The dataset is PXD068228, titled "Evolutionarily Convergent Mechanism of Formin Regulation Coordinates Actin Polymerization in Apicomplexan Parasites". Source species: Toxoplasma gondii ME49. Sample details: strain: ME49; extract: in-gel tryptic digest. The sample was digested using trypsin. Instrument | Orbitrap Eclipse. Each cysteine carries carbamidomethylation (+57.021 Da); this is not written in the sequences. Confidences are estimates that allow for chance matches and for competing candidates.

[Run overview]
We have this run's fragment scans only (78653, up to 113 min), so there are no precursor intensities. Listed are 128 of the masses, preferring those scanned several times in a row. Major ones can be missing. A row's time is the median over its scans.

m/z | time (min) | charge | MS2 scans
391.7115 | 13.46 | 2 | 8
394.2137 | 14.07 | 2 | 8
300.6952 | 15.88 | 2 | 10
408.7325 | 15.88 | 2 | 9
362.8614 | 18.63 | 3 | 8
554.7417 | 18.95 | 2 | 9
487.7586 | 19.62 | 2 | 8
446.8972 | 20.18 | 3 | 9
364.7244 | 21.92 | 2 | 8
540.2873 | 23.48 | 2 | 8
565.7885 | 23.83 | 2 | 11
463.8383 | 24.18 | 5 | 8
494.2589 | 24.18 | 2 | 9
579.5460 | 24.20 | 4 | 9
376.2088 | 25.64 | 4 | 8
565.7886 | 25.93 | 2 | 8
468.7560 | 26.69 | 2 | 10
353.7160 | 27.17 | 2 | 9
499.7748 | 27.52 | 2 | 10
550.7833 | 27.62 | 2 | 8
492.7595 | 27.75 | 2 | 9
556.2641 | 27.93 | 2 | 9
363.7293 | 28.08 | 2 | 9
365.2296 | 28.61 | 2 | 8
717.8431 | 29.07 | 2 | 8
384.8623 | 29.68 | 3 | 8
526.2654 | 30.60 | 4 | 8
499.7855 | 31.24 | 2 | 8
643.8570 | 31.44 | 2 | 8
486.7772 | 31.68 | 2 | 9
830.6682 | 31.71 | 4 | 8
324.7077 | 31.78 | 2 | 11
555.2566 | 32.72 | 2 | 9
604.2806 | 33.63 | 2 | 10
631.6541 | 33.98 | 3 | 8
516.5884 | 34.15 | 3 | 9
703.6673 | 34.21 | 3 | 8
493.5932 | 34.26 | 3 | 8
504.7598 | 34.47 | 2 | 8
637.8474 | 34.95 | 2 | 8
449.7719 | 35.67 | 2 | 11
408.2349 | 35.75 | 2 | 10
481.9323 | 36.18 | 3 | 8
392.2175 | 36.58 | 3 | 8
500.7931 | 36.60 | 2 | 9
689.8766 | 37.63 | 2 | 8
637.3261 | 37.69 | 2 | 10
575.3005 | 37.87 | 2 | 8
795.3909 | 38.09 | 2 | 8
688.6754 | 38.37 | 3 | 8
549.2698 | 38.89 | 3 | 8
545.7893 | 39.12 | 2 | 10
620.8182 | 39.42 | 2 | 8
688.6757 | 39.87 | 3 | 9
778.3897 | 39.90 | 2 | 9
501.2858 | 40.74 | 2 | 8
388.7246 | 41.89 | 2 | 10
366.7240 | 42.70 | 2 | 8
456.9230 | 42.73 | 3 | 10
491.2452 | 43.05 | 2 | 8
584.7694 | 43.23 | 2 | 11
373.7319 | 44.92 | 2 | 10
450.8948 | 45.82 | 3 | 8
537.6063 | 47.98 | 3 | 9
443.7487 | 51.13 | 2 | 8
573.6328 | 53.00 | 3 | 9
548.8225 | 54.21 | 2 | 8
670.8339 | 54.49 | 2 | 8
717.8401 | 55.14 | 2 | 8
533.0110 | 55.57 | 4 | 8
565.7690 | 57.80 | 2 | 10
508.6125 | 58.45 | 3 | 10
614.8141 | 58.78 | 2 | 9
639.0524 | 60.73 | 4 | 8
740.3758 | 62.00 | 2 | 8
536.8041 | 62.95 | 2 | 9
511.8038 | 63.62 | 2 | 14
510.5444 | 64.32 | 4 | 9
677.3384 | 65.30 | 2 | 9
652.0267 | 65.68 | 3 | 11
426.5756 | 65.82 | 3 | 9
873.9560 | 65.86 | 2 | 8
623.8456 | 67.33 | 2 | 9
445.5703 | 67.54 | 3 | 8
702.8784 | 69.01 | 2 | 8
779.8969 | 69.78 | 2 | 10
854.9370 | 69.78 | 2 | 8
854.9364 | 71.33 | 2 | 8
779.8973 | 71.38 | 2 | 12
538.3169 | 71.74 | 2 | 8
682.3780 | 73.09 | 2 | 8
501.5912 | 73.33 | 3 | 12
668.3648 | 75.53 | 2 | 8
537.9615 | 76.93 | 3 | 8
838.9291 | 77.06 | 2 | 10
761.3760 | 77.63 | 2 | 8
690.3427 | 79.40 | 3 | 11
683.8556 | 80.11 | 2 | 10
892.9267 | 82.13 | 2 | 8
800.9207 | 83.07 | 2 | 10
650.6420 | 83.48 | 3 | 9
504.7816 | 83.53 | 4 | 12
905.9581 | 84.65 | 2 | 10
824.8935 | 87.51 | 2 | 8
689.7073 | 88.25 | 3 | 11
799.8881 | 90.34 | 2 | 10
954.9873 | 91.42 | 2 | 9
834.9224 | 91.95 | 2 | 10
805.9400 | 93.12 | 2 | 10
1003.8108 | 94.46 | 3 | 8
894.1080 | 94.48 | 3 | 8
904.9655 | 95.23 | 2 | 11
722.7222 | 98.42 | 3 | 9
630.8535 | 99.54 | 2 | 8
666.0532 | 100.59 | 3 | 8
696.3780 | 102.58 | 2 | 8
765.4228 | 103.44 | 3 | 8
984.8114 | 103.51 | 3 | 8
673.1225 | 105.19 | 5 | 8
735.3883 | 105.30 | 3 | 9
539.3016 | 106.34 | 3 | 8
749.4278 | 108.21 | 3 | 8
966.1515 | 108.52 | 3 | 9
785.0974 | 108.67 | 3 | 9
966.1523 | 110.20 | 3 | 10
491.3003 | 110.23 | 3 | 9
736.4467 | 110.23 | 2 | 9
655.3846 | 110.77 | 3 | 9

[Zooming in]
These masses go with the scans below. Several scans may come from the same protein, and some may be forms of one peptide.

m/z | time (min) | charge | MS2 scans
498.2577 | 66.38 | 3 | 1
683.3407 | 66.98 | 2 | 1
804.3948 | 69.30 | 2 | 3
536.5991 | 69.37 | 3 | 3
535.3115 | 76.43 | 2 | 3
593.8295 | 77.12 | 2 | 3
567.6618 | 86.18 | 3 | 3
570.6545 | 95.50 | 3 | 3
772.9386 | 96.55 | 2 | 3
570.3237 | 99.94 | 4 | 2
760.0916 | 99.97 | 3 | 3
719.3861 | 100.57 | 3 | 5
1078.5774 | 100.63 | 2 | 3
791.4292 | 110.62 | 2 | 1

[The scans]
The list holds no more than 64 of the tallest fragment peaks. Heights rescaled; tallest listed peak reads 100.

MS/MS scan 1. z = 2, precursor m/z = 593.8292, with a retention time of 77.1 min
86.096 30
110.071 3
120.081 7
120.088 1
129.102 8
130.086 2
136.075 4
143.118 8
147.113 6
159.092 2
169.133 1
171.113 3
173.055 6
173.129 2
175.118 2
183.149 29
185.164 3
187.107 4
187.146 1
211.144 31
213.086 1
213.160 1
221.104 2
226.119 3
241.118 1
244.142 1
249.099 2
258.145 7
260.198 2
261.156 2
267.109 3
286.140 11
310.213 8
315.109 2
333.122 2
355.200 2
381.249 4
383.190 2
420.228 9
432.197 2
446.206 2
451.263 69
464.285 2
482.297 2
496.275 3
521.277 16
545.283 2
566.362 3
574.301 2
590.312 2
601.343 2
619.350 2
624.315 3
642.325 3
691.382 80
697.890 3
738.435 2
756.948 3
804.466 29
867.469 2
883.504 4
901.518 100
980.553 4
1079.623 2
Interpretation: DGLPLVATCLK
Confidence: 0.99
From: Uncharacterized protein (TGME49_309760, A0A125YL18)
Ions assigned: [(147.113, "y1"), (260.198, "y2"), (420.228, "y3"), (521.277, "y4"), (691.382, "y6"), (804.466, "y7"), (901.518, "y8"), (451.263, "y8^2"), (173.055, "b2"), (286.140, "b3"), (383.190, "b4"), (496.275, "b5"), (129.102, "y1-18"), (130.086, "y1-17"), (574.301, "y5-18"), (883.504, "y8-18"), (258.145, "a3"), (355.200, "a4"), (143.118, "internal-GL-28"), (171.113, "internal-GL"), (183.149, "internal-LP-28"), (185.164, "internal-LV-28"), (211.144, "internal-LP"), (213.160, "internal-LV"), (310.213, "internal-PLV"), (333.122, "internal-ATC"), (381.249, "internal-GLPL"), (446.206, "internal-ATCL"), (482.297, "internal-PLVAT"), (642.325, "internal-PLVATC"), (86.096, "immonium L/I")]

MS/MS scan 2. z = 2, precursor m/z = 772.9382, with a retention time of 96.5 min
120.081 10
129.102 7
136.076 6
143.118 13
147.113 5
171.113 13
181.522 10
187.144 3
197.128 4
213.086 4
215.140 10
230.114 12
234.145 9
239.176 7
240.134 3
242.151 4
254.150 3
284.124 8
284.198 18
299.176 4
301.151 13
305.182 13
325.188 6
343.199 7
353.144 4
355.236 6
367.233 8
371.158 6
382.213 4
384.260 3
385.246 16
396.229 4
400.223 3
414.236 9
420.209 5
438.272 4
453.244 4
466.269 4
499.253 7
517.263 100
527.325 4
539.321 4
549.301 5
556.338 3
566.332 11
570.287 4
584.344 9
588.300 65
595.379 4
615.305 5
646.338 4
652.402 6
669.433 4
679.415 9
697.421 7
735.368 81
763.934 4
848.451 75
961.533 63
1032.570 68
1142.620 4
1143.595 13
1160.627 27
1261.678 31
Interpretation: GLLTQALLFAPDASK
Confidence: 0.99
From: Uncharacterized protein (TGME49_309760, A0A125YL18)
Ions assigned: [(147.113, "y1"), (234.145, "y2"), (305.182, "y3"), (420.209, "y4"), (517.263, "y5"), (588.300, "y6"), (735.368, "y7"), (848.451, "y8"), (961.533, "y9"), (1032.570, "y10"), (1160.627, "y11"), (1261.678, "y12"), (171.113, "b2"), (284.198, "b3"), (385.246, "b4"), (584.344, "b6"), (697.421, "b7"), (129.102, "y1-18"), (499.253, "y5-18"), (570.287, "y6-18"), (1142.620, "y11-18"), (1143.595, "y11-17"), (367.233, "b4-18"), (566.332, "b6-18"), (679.415, "b7-18"), (143.118, "a2"), (669.433, "a7"), (763.934, "precursor-18^2"), (187.144, "internal-LT-28"), (197.128, "internal-LT-18"), (213.086, "internal-PD"), (215.140, "internal-LT"), (230.114, "internal-TQ"), (284.124, "internal-APD"), (301.151, "internal-TQA"), (325.188, "internal-LTQ-18"), (343.199, "internal-LTQ"), (371.158, "internal-PDAS"), (414.236, "internal-LTQA"), (120.081, "immonium F")]

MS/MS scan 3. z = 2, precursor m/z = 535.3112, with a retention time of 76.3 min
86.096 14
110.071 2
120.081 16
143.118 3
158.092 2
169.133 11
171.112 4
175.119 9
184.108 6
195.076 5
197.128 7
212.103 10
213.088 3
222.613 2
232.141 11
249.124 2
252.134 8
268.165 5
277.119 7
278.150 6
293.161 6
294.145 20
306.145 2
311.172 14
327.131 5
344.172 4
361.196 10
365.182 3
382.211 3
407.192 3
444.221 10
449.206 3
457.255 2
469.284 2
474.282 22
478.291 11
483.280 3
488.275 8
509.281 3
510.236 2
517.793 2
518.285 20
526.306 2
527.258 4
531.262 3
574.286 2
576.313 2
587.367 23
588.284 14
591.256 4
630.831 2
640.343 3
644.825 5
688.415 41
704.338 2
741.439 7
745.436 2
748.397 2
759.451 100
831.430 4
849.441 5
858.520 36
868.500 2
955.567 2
Interpretation: NPVATLLWR
Confidence: 0.99
From: Uncharacterized protein (TGME49_309760, A0A125YL18)
Ions assigned: [(175.119, "y1"), (361.196, "y2"), (474.282, "y3"), (587.367, "y4"), (688.415, "y5"), (759.451, "y6"), (858.520, "y7"), (955.567, "y8"), (478.291, "y8^2"), (212.103, "b2"), (311.172, "b3"), (382.211, "b4"), (158.092, "y1-17"), (344.172, "y2-17"), (457.255, "y3-17"), (741.439, "y6-18"), (469.284, "y8-18^2"), (195.076, "b2-17"), (293.161, "b3-18"), (294.145, "b3-17"), (365.182, "b4-17"), (184.108, "a2"), (526.306, "precursor-18^2"), (143.118, "internal-VA-28"), (169.133, "internal-PV-28"), (171.112, "internal-VA"), (197.128, "internal-PV"), (268.165, "internal-PVA"), (86.096, "immonium L/I")]

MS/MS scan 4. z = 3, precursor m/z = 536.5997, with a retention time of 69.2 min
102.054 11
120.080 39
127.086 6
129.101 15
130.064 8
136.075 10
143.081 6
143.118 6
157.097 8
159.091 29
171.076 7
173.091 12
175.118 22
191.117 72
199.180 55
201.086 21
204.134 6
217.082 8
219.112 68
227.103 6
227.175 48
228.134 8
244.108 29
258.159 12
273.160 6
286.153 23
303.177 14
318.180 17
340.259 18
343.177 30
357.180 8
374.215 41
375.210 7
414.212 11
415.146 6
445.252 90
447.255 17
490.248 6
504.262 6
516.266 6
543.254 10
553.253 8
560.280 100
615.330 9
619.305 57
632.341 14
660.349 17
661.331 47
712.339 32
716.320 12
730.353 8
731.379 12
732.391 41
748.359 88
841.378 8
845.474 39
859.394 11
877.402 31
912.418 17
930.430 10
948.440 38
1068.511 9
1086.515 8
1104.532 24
Interpretation: AFVWGVAESTDAAQR
Confidence: 0.99
From: Uncharacterized protein (TGME49_309760, A0A125YL18)
Ions assigned: [(175.118, "y1"), (303.177, "y2"), (374.215, "y3"), (445.252, "y4"), (560.280, "y5"), (661.331, "y6"), (748.359, "y7"), (877.402, "y8"), (948.440, "y9"), (1104.532, "y11"), (219.112, "b2"), (318.180, "b3"), (504.262, "b4"), (660.349, "b6"), (731.379, "b7"), (286.153, "y2-17"), (543.254, "y5-17"), (730.353, "y7-18"), (859.394, "y8-18"), (930.430, "y9-18"), (1086.515, "y11-18"), (191.117, "a2"), (129.101, "internal-GV-28"), (143.081, "internal-AA"), (157.097, "internal-GV"), (173.091, "internal-AE-28"), (201.086, "internal-AE"), (217.082, "internal-ES"), (228.134, "internal-GVA"), (244.108, "internal-WG"), (343.177, "internal-VWG"), (357.180, "internal-GVAE"), (414.212, "internal-WGVA"), (490.248, "internal-FVWG"), (102.054, "immonium E"), (120.080, "immonium F"), (159.091, "immonium W")]

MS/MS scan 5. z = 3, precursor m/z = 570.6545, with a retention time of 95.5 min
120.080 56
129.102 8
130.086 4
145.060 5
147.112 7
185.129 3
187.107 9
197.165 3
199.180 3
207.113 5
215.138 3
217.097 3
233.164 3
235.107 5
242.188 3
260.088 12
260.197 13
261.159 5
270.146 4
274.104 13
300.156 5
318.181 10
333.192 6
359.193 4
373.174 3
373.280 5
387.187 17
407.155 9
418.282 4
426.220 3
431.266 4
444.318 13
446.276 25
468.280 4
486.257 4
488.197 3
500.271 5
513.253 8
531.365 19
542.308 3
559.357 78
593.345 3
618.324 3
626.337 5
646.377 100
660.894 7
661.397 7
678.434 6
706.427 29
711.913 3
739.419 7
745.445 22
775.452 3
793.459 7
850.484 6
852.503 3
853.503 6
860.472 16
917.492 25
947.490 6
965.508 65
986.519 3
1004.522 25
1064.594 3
Interpretation: KGFLIFSGDVSDALLK
Confidence: 0.99
From: Uncharacterized protein (TGME49_309760, A0A125YL18)
Ions assigned: [(147.112, "y1"), (260.197, "y2"), (373.280, "y3"), (444.318, "y4"), (646.377, "y6"), (745.445, "y7"), (860.472, "y8"), (917.492, "y9"), (1004.522, "y10"), (333.192, "b3"), (446.276, "b4"), (559.357, "b5"), (706.427, "b6"), (793.459, "b7"), (850.484, "b8"), (965.508, "b9"), (129.102, "y1-18"), (130.086, "y1-17"), (242.188, "y2-18"), (986.519, "y10-18"), (775.452, "b7-18"), (947.490, "b9-18"), (418.282, "a4"), (531.365, "a5"), (678.434, "a6"), (145.060, "internal-SG"), (185.129, "internal-AL"), (187.107, "internal-VS"), (207.113, "internal-FS-28"), (217.097, "internal-FS-18"), (233.164, "internal-FL-28"), (235.107, "internal-FS"), (260.088, "internal-SGD"), (261.159, "internal-FL"), (274.104, "internal-SDA"), (300.156, "internal-DAL"), (318.181, "internal-GFL"), (373.174, "internal-VSDA"), (387.187, "internal-SDAL"), (407.155, "internal-FSGD"), (431.266, "internal-GFLI"), (120.080, "immonium F")]

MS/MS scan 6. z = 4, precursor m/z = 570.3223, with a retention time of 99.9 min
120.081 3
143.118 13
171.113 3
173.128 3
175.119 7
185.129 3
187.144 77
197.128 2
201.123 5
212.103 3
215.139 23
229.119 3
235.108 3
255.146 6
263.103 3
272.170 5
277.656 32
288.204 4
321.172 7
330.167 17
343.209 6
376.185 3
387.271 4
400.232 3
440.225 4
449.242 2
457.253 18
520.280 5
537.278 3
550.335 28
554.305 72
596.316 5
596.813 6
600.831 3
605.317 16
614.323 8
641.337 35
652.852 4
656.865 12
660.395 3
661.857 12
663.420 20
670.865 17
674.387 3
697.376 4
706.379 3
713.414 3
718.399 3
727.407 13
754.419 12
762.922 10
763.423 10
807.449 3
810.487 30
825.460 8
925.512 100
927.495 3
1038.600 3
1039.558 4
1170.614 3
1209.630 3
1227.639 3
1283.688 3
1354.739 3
Interpretation: GIDKLFHLDSTLLALSPNAPR
Confidence: 0.99
From: Uncharacterized protein (TGME49_309760, A0A125YL18)
Ions assigned: [(175.119, "y1"), (272.170, "y2"), (343.209, "y3"), (457.253, "y4"), (554.305, "y5"), (277.656, "y5^2"), (641.337, "y6"), (321.172, "y6^2"), (754.419, "y7"), (825.460, "y8"), (1354.739, "y13"), (171.113, "b2"), (674.387, "b6"), (1039.558, "b9"), (520.280, "b9^2"), (1227.639, "b11"), (614.323, "b11^2"), (670.865, "b12^2"), (727.407, "b13^2"), (762.922, "b14^2"), (255.146, "y2-17"), (440.225, "y4-17"), (537.278, "y5-17"), (807.449, "y8-18"), (1209.630, "b11-18"), (605.317, "b11-18^2"), (661.857, "b12-18^2"), (718.399, "b13-18^2"), (143.118, "a2"), (173.128, "internal-LS-28"), (185.129, "internal-LA"), (187.144, "internal-TL-28"), (197.128, "internal-TL-18"), (201.123, "internal-LS"), (212.103, "internal-PN"), (215.139, "internal-TL"), (229.119, "internal-ID"), (120.081, "immonium F"), (763.423, "b14^2 isotope")]

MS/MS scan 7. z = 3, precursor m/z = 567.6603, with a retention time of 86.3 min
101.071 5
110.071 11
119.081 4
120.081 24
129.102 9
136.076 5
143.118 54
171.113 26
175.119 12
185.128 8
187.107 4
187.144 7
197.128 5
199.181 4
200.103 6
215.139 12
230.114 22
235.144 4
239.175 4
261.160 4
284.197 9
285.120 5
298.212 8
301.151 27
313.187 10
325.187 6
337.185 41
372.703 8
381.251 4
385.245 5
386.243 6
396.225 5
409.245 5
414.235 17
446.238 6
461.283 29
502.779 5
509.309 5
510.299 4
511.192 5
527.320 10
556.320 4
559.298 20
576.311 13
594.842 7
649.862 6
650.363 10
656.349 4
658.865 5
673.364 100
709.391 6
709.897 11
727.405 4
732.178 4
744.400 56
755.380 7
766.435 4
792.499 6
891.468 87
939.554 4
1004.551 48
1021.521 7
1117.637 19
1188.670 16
Compared with scan 2, the neutral mass is about 156.10 Da heavier. Shared peaks include that scan's b2, b3 and b4. Moved by the same mass: that scan's y3 to 461.283 (y4 here), y4 to 576.311 (y5 here), y5 to 673.364 (y6 here), y6 to 744.400 (y7 here), y7 to 891.468 (y8 here).
Interpretation: GLLTQALLFAPDASKR
Confidence: 0.99
From: Uncharacterized protein (TGME49_309760, A0A125YL18)
Ions assigned: [(175.119, "y1"), (461.283, "y4"), (576.311, "y5"), (673.364, "y6"), (337.185, "y6^2"), (744.400, "y7"), (372.703, "y7^2"), (891.468, "y8"), (446.238, "y8^2"), (1004.551, "y9"), (502.779, "y9^2"), (1117.637, "y10"), (1188.670, "y11"), (594.842, "y11^2"), (658.865, "y12^2"), (709.391, "y13^2"), (171.113, "b2"), (284.197, "b3"), (385.245, "b4"), (649.862, "y12-18^2"), (650.363, "y12-17^2"), (792.499, "b8-18"), (143.118, "a2"), (185.128, "internal-AL"), (187.144, "internal-LT-28"), (197.128, "internal-LT-18"), (200.103, "internal-QA"), (215.139, "internal-LT"), (230.114, "internal-TQ"), (261.160, "internal-LF"), (298.212, "internal-ALL"), (301.151, "internal-TQA"), (313.187, "internal-QAL"), (414.235, "internal-LTQA"), (101.071, "immonium Q"), (120.081, "immonium F")]

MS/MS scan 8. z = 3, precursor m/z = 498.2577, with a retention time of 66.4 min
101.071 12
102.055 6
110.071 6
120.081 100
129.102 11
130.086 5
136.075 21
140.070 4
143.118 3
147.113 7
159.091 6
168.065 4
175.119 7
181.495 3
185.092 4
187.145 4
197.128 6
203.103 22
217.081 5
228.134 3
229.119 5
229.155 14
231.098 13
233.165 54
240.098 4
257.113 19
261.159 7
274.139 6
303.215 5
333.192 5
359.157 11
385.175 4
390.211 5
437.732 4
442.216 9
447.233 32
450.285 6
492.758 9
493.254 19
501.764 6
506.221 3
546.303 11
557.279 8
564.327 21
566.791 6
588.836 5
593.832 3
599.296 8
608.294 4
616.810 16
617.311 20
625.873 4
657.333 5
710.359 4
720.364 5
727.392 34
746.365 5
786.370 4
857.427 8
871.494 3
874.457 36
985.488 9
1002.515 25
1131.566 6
Interpretation: FITEQFYNFRK
Confidence: 0.99
From: Uncharacterized protein (TGME49_309760, A0A125YL18)
Ions assigned: [(147.113, "y1"), (303.215, "y2"), (450.285, "y3"), (564.327, "y4"), (727.392, "y5"), (874.457, "y6"), (437.732, "y6^2"), (1002.515, "y7"), (501.764, "y7^2"), (1131.566, "y8"), (616.810, "y9^2"), (261.159, "b2"), (129.102, "y1-18"), (130.086, "y1-17"), (710.359, "y5-17"), (857.427, "y6-17"), (985.488, "y7-17"), (493.254, "y7-17^2"), (557.279, "y8-18^2"), (608.294, "y9-17^2"), (233.165, "a2"), (203.103, "internal-TE-28"), (231.098, "internal-TE"), (359.157, "internal-TEQ"), (101.071, "immonium Q"), (102.055, "immonium E"), (120.081, "immonium F"), (136.075, "immonium Y"), (617.311, "y9^2 isotope")]

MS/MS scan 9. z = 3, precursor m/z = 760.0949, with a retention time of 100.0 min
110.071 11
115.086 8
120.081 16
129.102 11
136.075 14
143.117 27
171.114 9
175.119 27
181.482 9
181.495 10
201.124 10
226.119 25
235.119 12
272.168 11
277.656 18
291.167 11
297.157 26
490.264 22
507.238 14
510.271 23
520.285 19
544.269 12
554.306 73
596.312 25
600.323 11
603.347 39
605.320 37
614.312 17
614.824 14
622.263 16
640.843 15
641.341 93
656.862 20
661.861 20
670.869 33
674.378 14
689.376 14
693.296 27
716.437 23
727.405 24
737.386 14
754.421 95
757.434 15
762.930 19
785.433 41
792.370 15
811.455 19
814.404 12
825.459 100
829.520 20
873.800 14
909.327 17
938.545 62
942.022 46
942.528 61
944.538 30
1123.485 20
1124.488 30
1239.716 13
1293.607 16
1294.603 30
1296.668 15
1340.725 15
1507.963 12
Same neutral mass as scan 6, in a different charge state and at about the same time. Recurring here: scan 6's b14^2, y1, y2, y5, y5^2, y6, y7 and y8.
Interpretation: GIDKLFHLDSTLLALSPNAPR
Confidence: 0.90
From: Uncharacterized protein (TGME49_309760, A0A125YL18)
Ions assigned: [(175.119, "y1"), (272.168, "y2"), (554.306, "y5"), (277.656, "y5^2"), (641.341, "y6"), (754.421, "y7"), (825.459, "y8"), (938.545, "y9"), (1239.716, "y12"), (171.114, "b2"), (674.378, "b6"), (811.455, "b7"), (520.285, "b9^2"), (614.312, "b11^2"), (1340.725, "b12"), (670.869, "b12^2"), (727.405, "b13^2"), (762.930, "b14^2"), (737.386, "y7-17"), (605.320, "b11-18^2"), (661.861, "b12-18^2"), (143.117, "a2"), (201.124, "internal-LS"), (110.071, "immonium H"), (120.081, "immonium F")]
Probable second peptide in the scan: RPFEAAIPHFILQKEDTVDLLLTVDR (4+, m/z 759.92): y4 490.264, y5 603.347, y6 716.437, b7 785.433, y7 829.520, y8 944.538

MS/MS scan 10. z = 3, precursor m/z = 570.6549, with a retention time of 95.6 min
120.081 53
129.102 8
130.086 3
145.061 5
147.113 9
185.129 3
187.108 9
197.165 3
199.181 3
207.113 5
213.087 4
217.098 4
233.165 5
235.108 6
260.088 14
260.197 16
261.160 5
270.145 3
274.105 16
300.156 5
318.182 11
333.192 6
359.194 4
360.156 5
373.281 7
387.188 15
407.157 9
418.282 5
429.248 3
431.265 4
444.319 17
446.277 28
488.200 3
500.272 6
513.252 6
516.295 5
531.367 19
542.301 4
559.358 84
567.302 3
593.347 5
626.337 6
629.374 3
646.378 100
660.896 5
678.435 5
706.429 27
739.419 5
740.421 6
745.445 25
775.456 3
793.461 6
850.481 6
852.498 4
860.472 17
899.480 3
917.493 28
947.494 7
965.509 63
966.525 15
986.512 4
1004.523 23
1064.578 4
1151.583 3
The same precursor as scan 5 and at about the same time. Recurring here: scan 5's y2, y3, y4, y6, y7, y8, y9 and y10.
Interpretation: KGFLIFSGDVSDALLK
Confidence: 0.99
From: Uncharacterized protein (TGME49_309760, A0A125YL18)
Ions assigned: [(147.113, "y1"), (260.197, "y2"), (373.281, "y3"), (444.319, "y4"), (646.378, "y6"), (745.445, "y7"), (860.472, "y8"), (917.493, "y9"), (1004.523, "y10"), (333.192, "b3"), (446.277, "b4"), (559.358, "b5"), (706.429, "b6"), (793.461, "b7"), (850.481, "b8"), (965.509, "b9"), (1064.578, "b10"), (129.102, "y1-18"), (130.086, "y1-17"), (899.480, "y9-18"), (986.512, "y10-18"), (429.248, "b4-17"), (775.456, "b7-18"), (947.494, "b9-18"), (567.302, "b11-18^2"), (418.282, "a4"), (531.367, "a5"), (678.435, "a6"), (145.061, "internal-SG"), (185.129, "internal-AL"), (187.108, "internal-VS"), (207.113, "internal-FS-28"), (217.098, "internal-FS-18"), (233.165, "internal-FL-28"), (235.108, "internal-FS"), (260.088, "internal-SGD"), (261.160, "internal-FL"), (274.105, "internal-SDA"), (300.156, "internal-DAL"), (318.182, "internal-GFL"), (387.188, "internal-SDAL"), (407.157, "internal-FSGD"), (431.265, "internal-GFLI"), (120.081, "immonium F")]

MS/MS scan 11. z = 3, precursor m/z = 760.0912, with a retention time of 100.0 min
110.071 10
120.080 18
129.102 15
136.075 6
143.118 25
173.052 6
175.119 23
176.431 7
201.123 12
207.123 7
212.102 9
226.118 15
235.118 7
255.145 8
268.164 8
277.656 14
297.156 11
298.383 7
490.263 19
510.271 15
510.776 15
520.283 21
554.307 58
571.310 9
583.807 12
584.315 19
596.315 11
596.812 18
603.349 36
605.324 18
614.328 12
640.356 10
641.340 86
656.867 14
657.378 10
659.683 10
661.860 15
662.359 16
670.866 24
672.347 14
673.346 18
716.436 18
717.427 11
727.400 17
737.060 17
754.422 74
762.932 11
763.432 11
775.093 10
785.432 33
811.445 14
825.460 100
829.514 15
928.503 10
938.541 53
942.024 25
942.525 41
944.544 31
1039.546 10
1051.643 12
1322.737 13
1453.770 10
The same neutral mass as scan 6, in a different charge state and at about the same time. Shared peaks include that scan's b13^2, b14^2, y1, y5, y5^2, y6, y7 and y8.
Interpretation: GIDKLFHLDSTLLALSPNAPR
Confidence: 0.90
From: Uncharacterized protein (TGME49_309760, A0A125YL18)
Ions assigned: [(175.119, "y1"), (554.307, "y5"), (277.656, "y5^2"), (641.340, "y6"), (754.422, "y7"), (825.460, "y8"), (938.541, "y9"), (1051.643, "y10"), (811.445, "b7"), (1039.546, "b9"), (520.283, "b9^2"), (614.328, "b11^2"), (670.866, "b12^2"), (727.400, "b13^2"), (762.932, "b14^2"), (255.145, "y2-17"), (605.324, "b11-18^2"), (661.860, "b12-18^2"), (662.359, "b12-17^2"), (143.118, "a2"), (201.123, "internal-LS"), (212.102, "internal-PN"), (110.071, "immonium H"), (120.080, "immonium F"), (763.432, "b14^2 isotope")]
Probable second peptide in the scan: RPFEAAIPHFILQKEDTVDLLLTVDR (4+, m/z 759.92): y4 490.263, y5 603.349, b6 672.347, y6 716.436, b7 785.432, y7 829.514, y8 944.544

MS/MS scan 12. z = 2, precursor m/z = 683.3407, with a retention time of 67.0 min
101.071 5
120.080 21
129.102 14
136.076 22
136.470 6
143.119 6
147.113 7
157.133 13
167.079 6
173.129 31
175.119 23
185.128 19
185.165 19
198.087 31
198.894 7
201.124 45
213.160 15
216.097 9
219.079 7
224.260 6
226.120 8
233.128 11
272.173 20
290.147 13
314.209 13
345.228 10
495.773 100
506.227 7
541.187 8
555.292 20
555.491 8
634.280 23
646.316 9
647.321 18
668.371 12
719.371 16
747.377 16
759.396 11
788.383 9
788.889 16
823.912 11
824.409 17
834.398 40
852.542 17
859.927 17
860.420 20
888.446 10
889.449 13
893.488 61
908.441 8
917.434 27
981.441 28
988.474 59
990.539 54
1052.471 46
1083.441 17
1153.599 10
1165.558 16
Interpretation: SLIAM(+15.99)SLQTDDR
Confidence: 0.99
From: Uncharacterized protein (TGME49_309760, A0A125YL18)
Ions assigned: [(175.119, "y1"), (290.147, "y2"), (506.227, "y4"), (634.280, "y5"), (747.377, "y6"), (834.398, "y7"), (981.441, "y8"), (1052.471, "y9"), (1165.558, "y10"), (201.124, "b2"), (314.209, "b3"), (917.434, "y8-64"), (988.474, "y9-64"), (173.129, "a2"), (101.071, "immonium Q")]

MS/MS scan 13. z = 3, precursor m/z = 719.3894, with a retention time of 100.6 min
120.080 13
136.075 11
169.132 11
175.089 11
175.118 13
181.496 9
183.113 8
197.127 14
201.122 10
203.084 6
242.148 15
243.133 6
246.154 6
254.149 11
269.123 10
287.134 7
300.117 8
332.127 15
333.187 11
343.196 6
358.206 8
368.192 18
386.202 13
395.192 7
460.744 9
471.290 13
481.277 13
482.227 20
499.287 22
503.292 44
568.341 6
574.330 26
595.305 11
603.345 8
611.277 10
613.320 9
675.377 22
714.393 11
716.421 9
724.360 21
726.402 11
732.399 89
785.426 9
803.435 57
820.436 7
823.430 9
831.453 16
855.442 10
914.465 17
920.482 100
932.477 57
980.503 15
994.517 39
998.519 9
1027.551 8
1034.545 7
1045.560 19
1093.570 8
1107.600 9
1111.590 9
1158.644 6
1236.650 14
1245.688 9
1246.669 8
Interpretation: IQYVLNGYTALPVLEGYSR
Confidence: 0.90
From: Uncharacterized protein (TGME49_309760, A0A125YL18)
Ions assigned: [(175.118, "y1"), (611.277, "y5"), (724.360, "y6"), (823.430, "y7"), (920.482, "y8"), (460.744, "y8^2"), (242.148, "b2"), (1236.650, "b11"), (136.075, "immonium Y")]

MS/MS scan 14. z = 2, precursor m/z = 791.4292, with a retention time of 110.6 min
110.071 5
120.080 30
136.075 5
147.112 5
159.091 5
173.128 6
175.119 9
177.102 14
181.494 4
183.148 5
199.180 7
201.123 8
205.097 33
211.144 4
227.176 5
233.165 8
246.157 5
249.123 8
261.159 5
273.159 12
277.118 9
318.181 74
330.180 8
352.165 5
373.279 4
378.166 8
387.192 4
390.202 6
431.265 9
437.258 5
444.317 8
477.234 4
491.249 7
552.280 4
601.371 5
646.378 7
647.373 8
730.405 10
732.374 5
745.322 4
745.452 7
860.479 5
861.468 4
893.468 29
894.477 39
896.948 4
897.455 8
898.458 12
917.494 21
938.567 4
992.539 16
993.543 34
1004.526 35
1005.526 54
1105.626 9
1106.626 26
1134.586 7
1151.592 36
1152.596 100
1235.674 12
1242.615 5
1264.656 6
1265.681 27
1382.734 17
Relative to scan 5, this peptide measures about 128.10 Da lighter. The peaks in common include scan 5's y1, y3, y4, y6, y7, y8, y9 and y10. Moved by the same mass: scan 5's b3 to 205.097 (b2 here), b4 to 318.181 (b3 here), b5 to 431.265 (b4 here).
Interpretation: GFLIFSGDVSDALLK
Confidence: 0.99
From: Uncharacterized protein (TGME49_309760, A0A125YL18)
Ions assigned: [(147.112, "y1"), (373.279, "y3"), (444.317, "y4"), (646.378, "y6"), (745.452, "y7"), (860.479, "y8"), (917.494, "y9"), (1004.526, "y10"), (1151.592, "y11"), (205.097, "b2"), (318.181, "b3"), (431.265, "b4"), (177.102, "a2"), (120.080, "immonium F")]

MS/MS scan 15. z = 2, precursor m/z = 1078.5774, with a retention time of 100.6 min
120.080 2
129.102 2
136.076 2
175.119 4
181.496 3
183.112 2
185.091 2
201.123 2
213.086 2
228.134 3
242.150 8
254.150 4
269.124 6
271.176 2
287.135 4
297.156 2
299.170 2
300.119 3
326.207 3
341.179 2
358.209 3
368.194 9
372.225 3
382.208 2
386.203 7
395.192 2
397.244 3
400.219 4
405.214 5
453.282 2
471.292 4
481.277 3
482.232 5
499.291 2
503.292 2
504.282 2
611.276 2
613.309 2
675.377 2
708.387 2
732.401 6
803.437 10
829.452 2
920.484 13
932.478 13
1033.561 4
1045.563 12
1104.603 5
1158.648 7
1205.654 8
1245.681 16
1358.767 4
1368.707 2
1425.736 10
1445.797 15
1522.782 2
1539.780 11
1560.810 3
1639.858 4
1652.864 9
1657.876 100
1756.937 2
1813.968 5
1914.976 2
The same neutral mass as scan 13, at another charge and at about the same time. The peaks in common include scan 13's b2, y1, y5 and y8.
Interpretation: IQYVLNGYTALPVLEGYSR
Confidence: 0.99
From: Uncharacterized protein (TGME49_309760, A0A125YL18)
Ions assigned: [(175.119, "y1"), (482.232, "y4"), (611.276, "y5"), (920.484, "y8"), (1033.561, "y9"), (1104.603, "y10"), (1205.654, "y11"), (1368.707, "y12"), (1425.736, "y13"), (1539.780, "y14"), (1652.864, "y15"), (1914.976, "y17"), (242.150, "b2"), (405.214, "b3"), (504.282, "b4"), (1657.876, "b15-17"), (228.134, "internal-LN"), (136.076, "immonium Y")]

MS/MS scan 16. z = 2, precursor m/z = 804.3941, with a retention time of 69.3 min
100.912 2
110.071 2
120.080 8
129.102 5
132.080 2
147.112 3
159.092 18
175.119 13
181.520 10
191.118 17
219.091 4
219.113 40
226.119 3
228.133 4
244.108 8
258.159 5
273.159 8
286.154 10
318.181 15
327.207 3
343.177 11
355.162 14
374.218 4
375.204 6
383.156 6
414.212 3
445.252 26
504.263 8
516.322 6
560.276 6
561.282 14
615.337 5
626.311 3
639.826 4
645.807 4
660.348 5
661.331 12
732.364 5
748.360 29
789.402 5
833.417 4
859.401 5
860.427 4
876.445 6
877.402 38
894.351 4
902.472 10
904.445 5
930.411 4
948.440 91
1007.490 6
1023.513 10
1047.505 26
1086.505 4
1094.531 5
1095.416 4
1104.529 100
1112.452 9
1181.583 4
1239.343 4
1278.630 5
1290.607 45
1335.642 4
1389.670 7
Same neutral mass as scan 4, at another charge and at about the same time. Shared peaks include that scan's y3, y4, y5, y6, y7, y8, y9 and y11.
Interpretation: AFVWGVAESTDAAQR
Confidence: 0.99
From: Uncharacterized protein (TGME49_309760, A0A125YL18)
Ions assigned: [(175.119, "y1"), (374.218, "y3"), (445.252, "y4"), (560.276, "y5"), (661.331, "y6"), (748.360, "y7"), (877.402, "y8"), (948.440, "y9"), (1047.505, "y10"), (1104.529, "y11"), (1290.607, "y12"), (645.807, "y12^2"), (1389.670, "y13"), (219.113, "b2"), (318.181, "b3"), (504.263, "b4"), (561.282, "b5"), (660.348, "b6"), (860.427, "b8"), (286.154, "y2-17"), (191.118, "a2"), (228.133, "internal-GVA"), (244.108, "internal-WG"), (343.177, "internal-VWG"), (414.212, "internal-WGVA"), (120.080, "immonium F"), (159.092, "immonium W")]

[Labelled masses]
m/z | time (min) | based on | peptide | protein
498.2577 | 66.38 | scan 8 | FITEQFYNFRK | Uncharacterized protein (A0A125YL18)
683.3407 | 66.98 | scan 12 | SLIAM(+15.99)SLQTDDR | Uncharacterized protein (A0A125YL18)
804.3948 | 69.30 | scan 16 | AFVWGVAESTDAAQR | Uncharacterized protein (A0A125YL18)
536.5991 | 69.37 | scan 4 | AFVWGVAESTDAAQR | Uncharacterized protein (A0A125YL18)
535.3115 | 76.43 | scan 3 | NPVATLLWR | Uncharacterized protein (A0A125YL18)
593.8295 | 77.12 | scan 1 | DGLPLVATCLK | Uncharacterized protein (A0A125YL18)
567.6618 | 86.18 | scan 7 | GLLTQALLFAPDASKR | Uncharacterized protein (A0A125YL18)
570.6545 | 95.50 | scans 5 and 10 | KGFLIFSGDVSDALLK | Uncharacterized protein (A0A125YL18)
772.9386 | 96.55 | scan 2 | GLLTQALLFAPDASK | Uncharacterized protein (A0A125YL18)
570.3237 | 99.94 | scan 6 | GIDKLFHLDSTLLALSPNAPR | Uncharacterized protein (A0A125YL18)
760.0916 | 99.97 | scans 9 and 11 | GIDKLFHLDSTLLALSPNAPR | Uncharacterized protein (A0A125YL18)
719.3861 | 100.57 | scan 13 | IQYVLNGYTALPVLEGYSR | Uncharacterized protein (A0A125YL18)
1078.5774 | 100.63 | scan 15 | IQYVLNGYTALPVLEGYSR | Uncharacterized protein (A0A125YL18)
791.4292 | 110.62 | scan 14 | GFLIFSGDVSDALLK | Uncharacterized protein (A0A125YL18)

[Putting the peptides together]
- Scans 1, 2, 3, 4, 5, 6, 7, 8, 9, 10, 11, 12, 13, 14, 15 and 16: 11 peptides of Uncharacterized protein (TGME49_309760, A0A125YL18). These scans cover residues 44-52, 107-121, 146-190, 202-224, 236-256 and 264-279 of its 315 residues.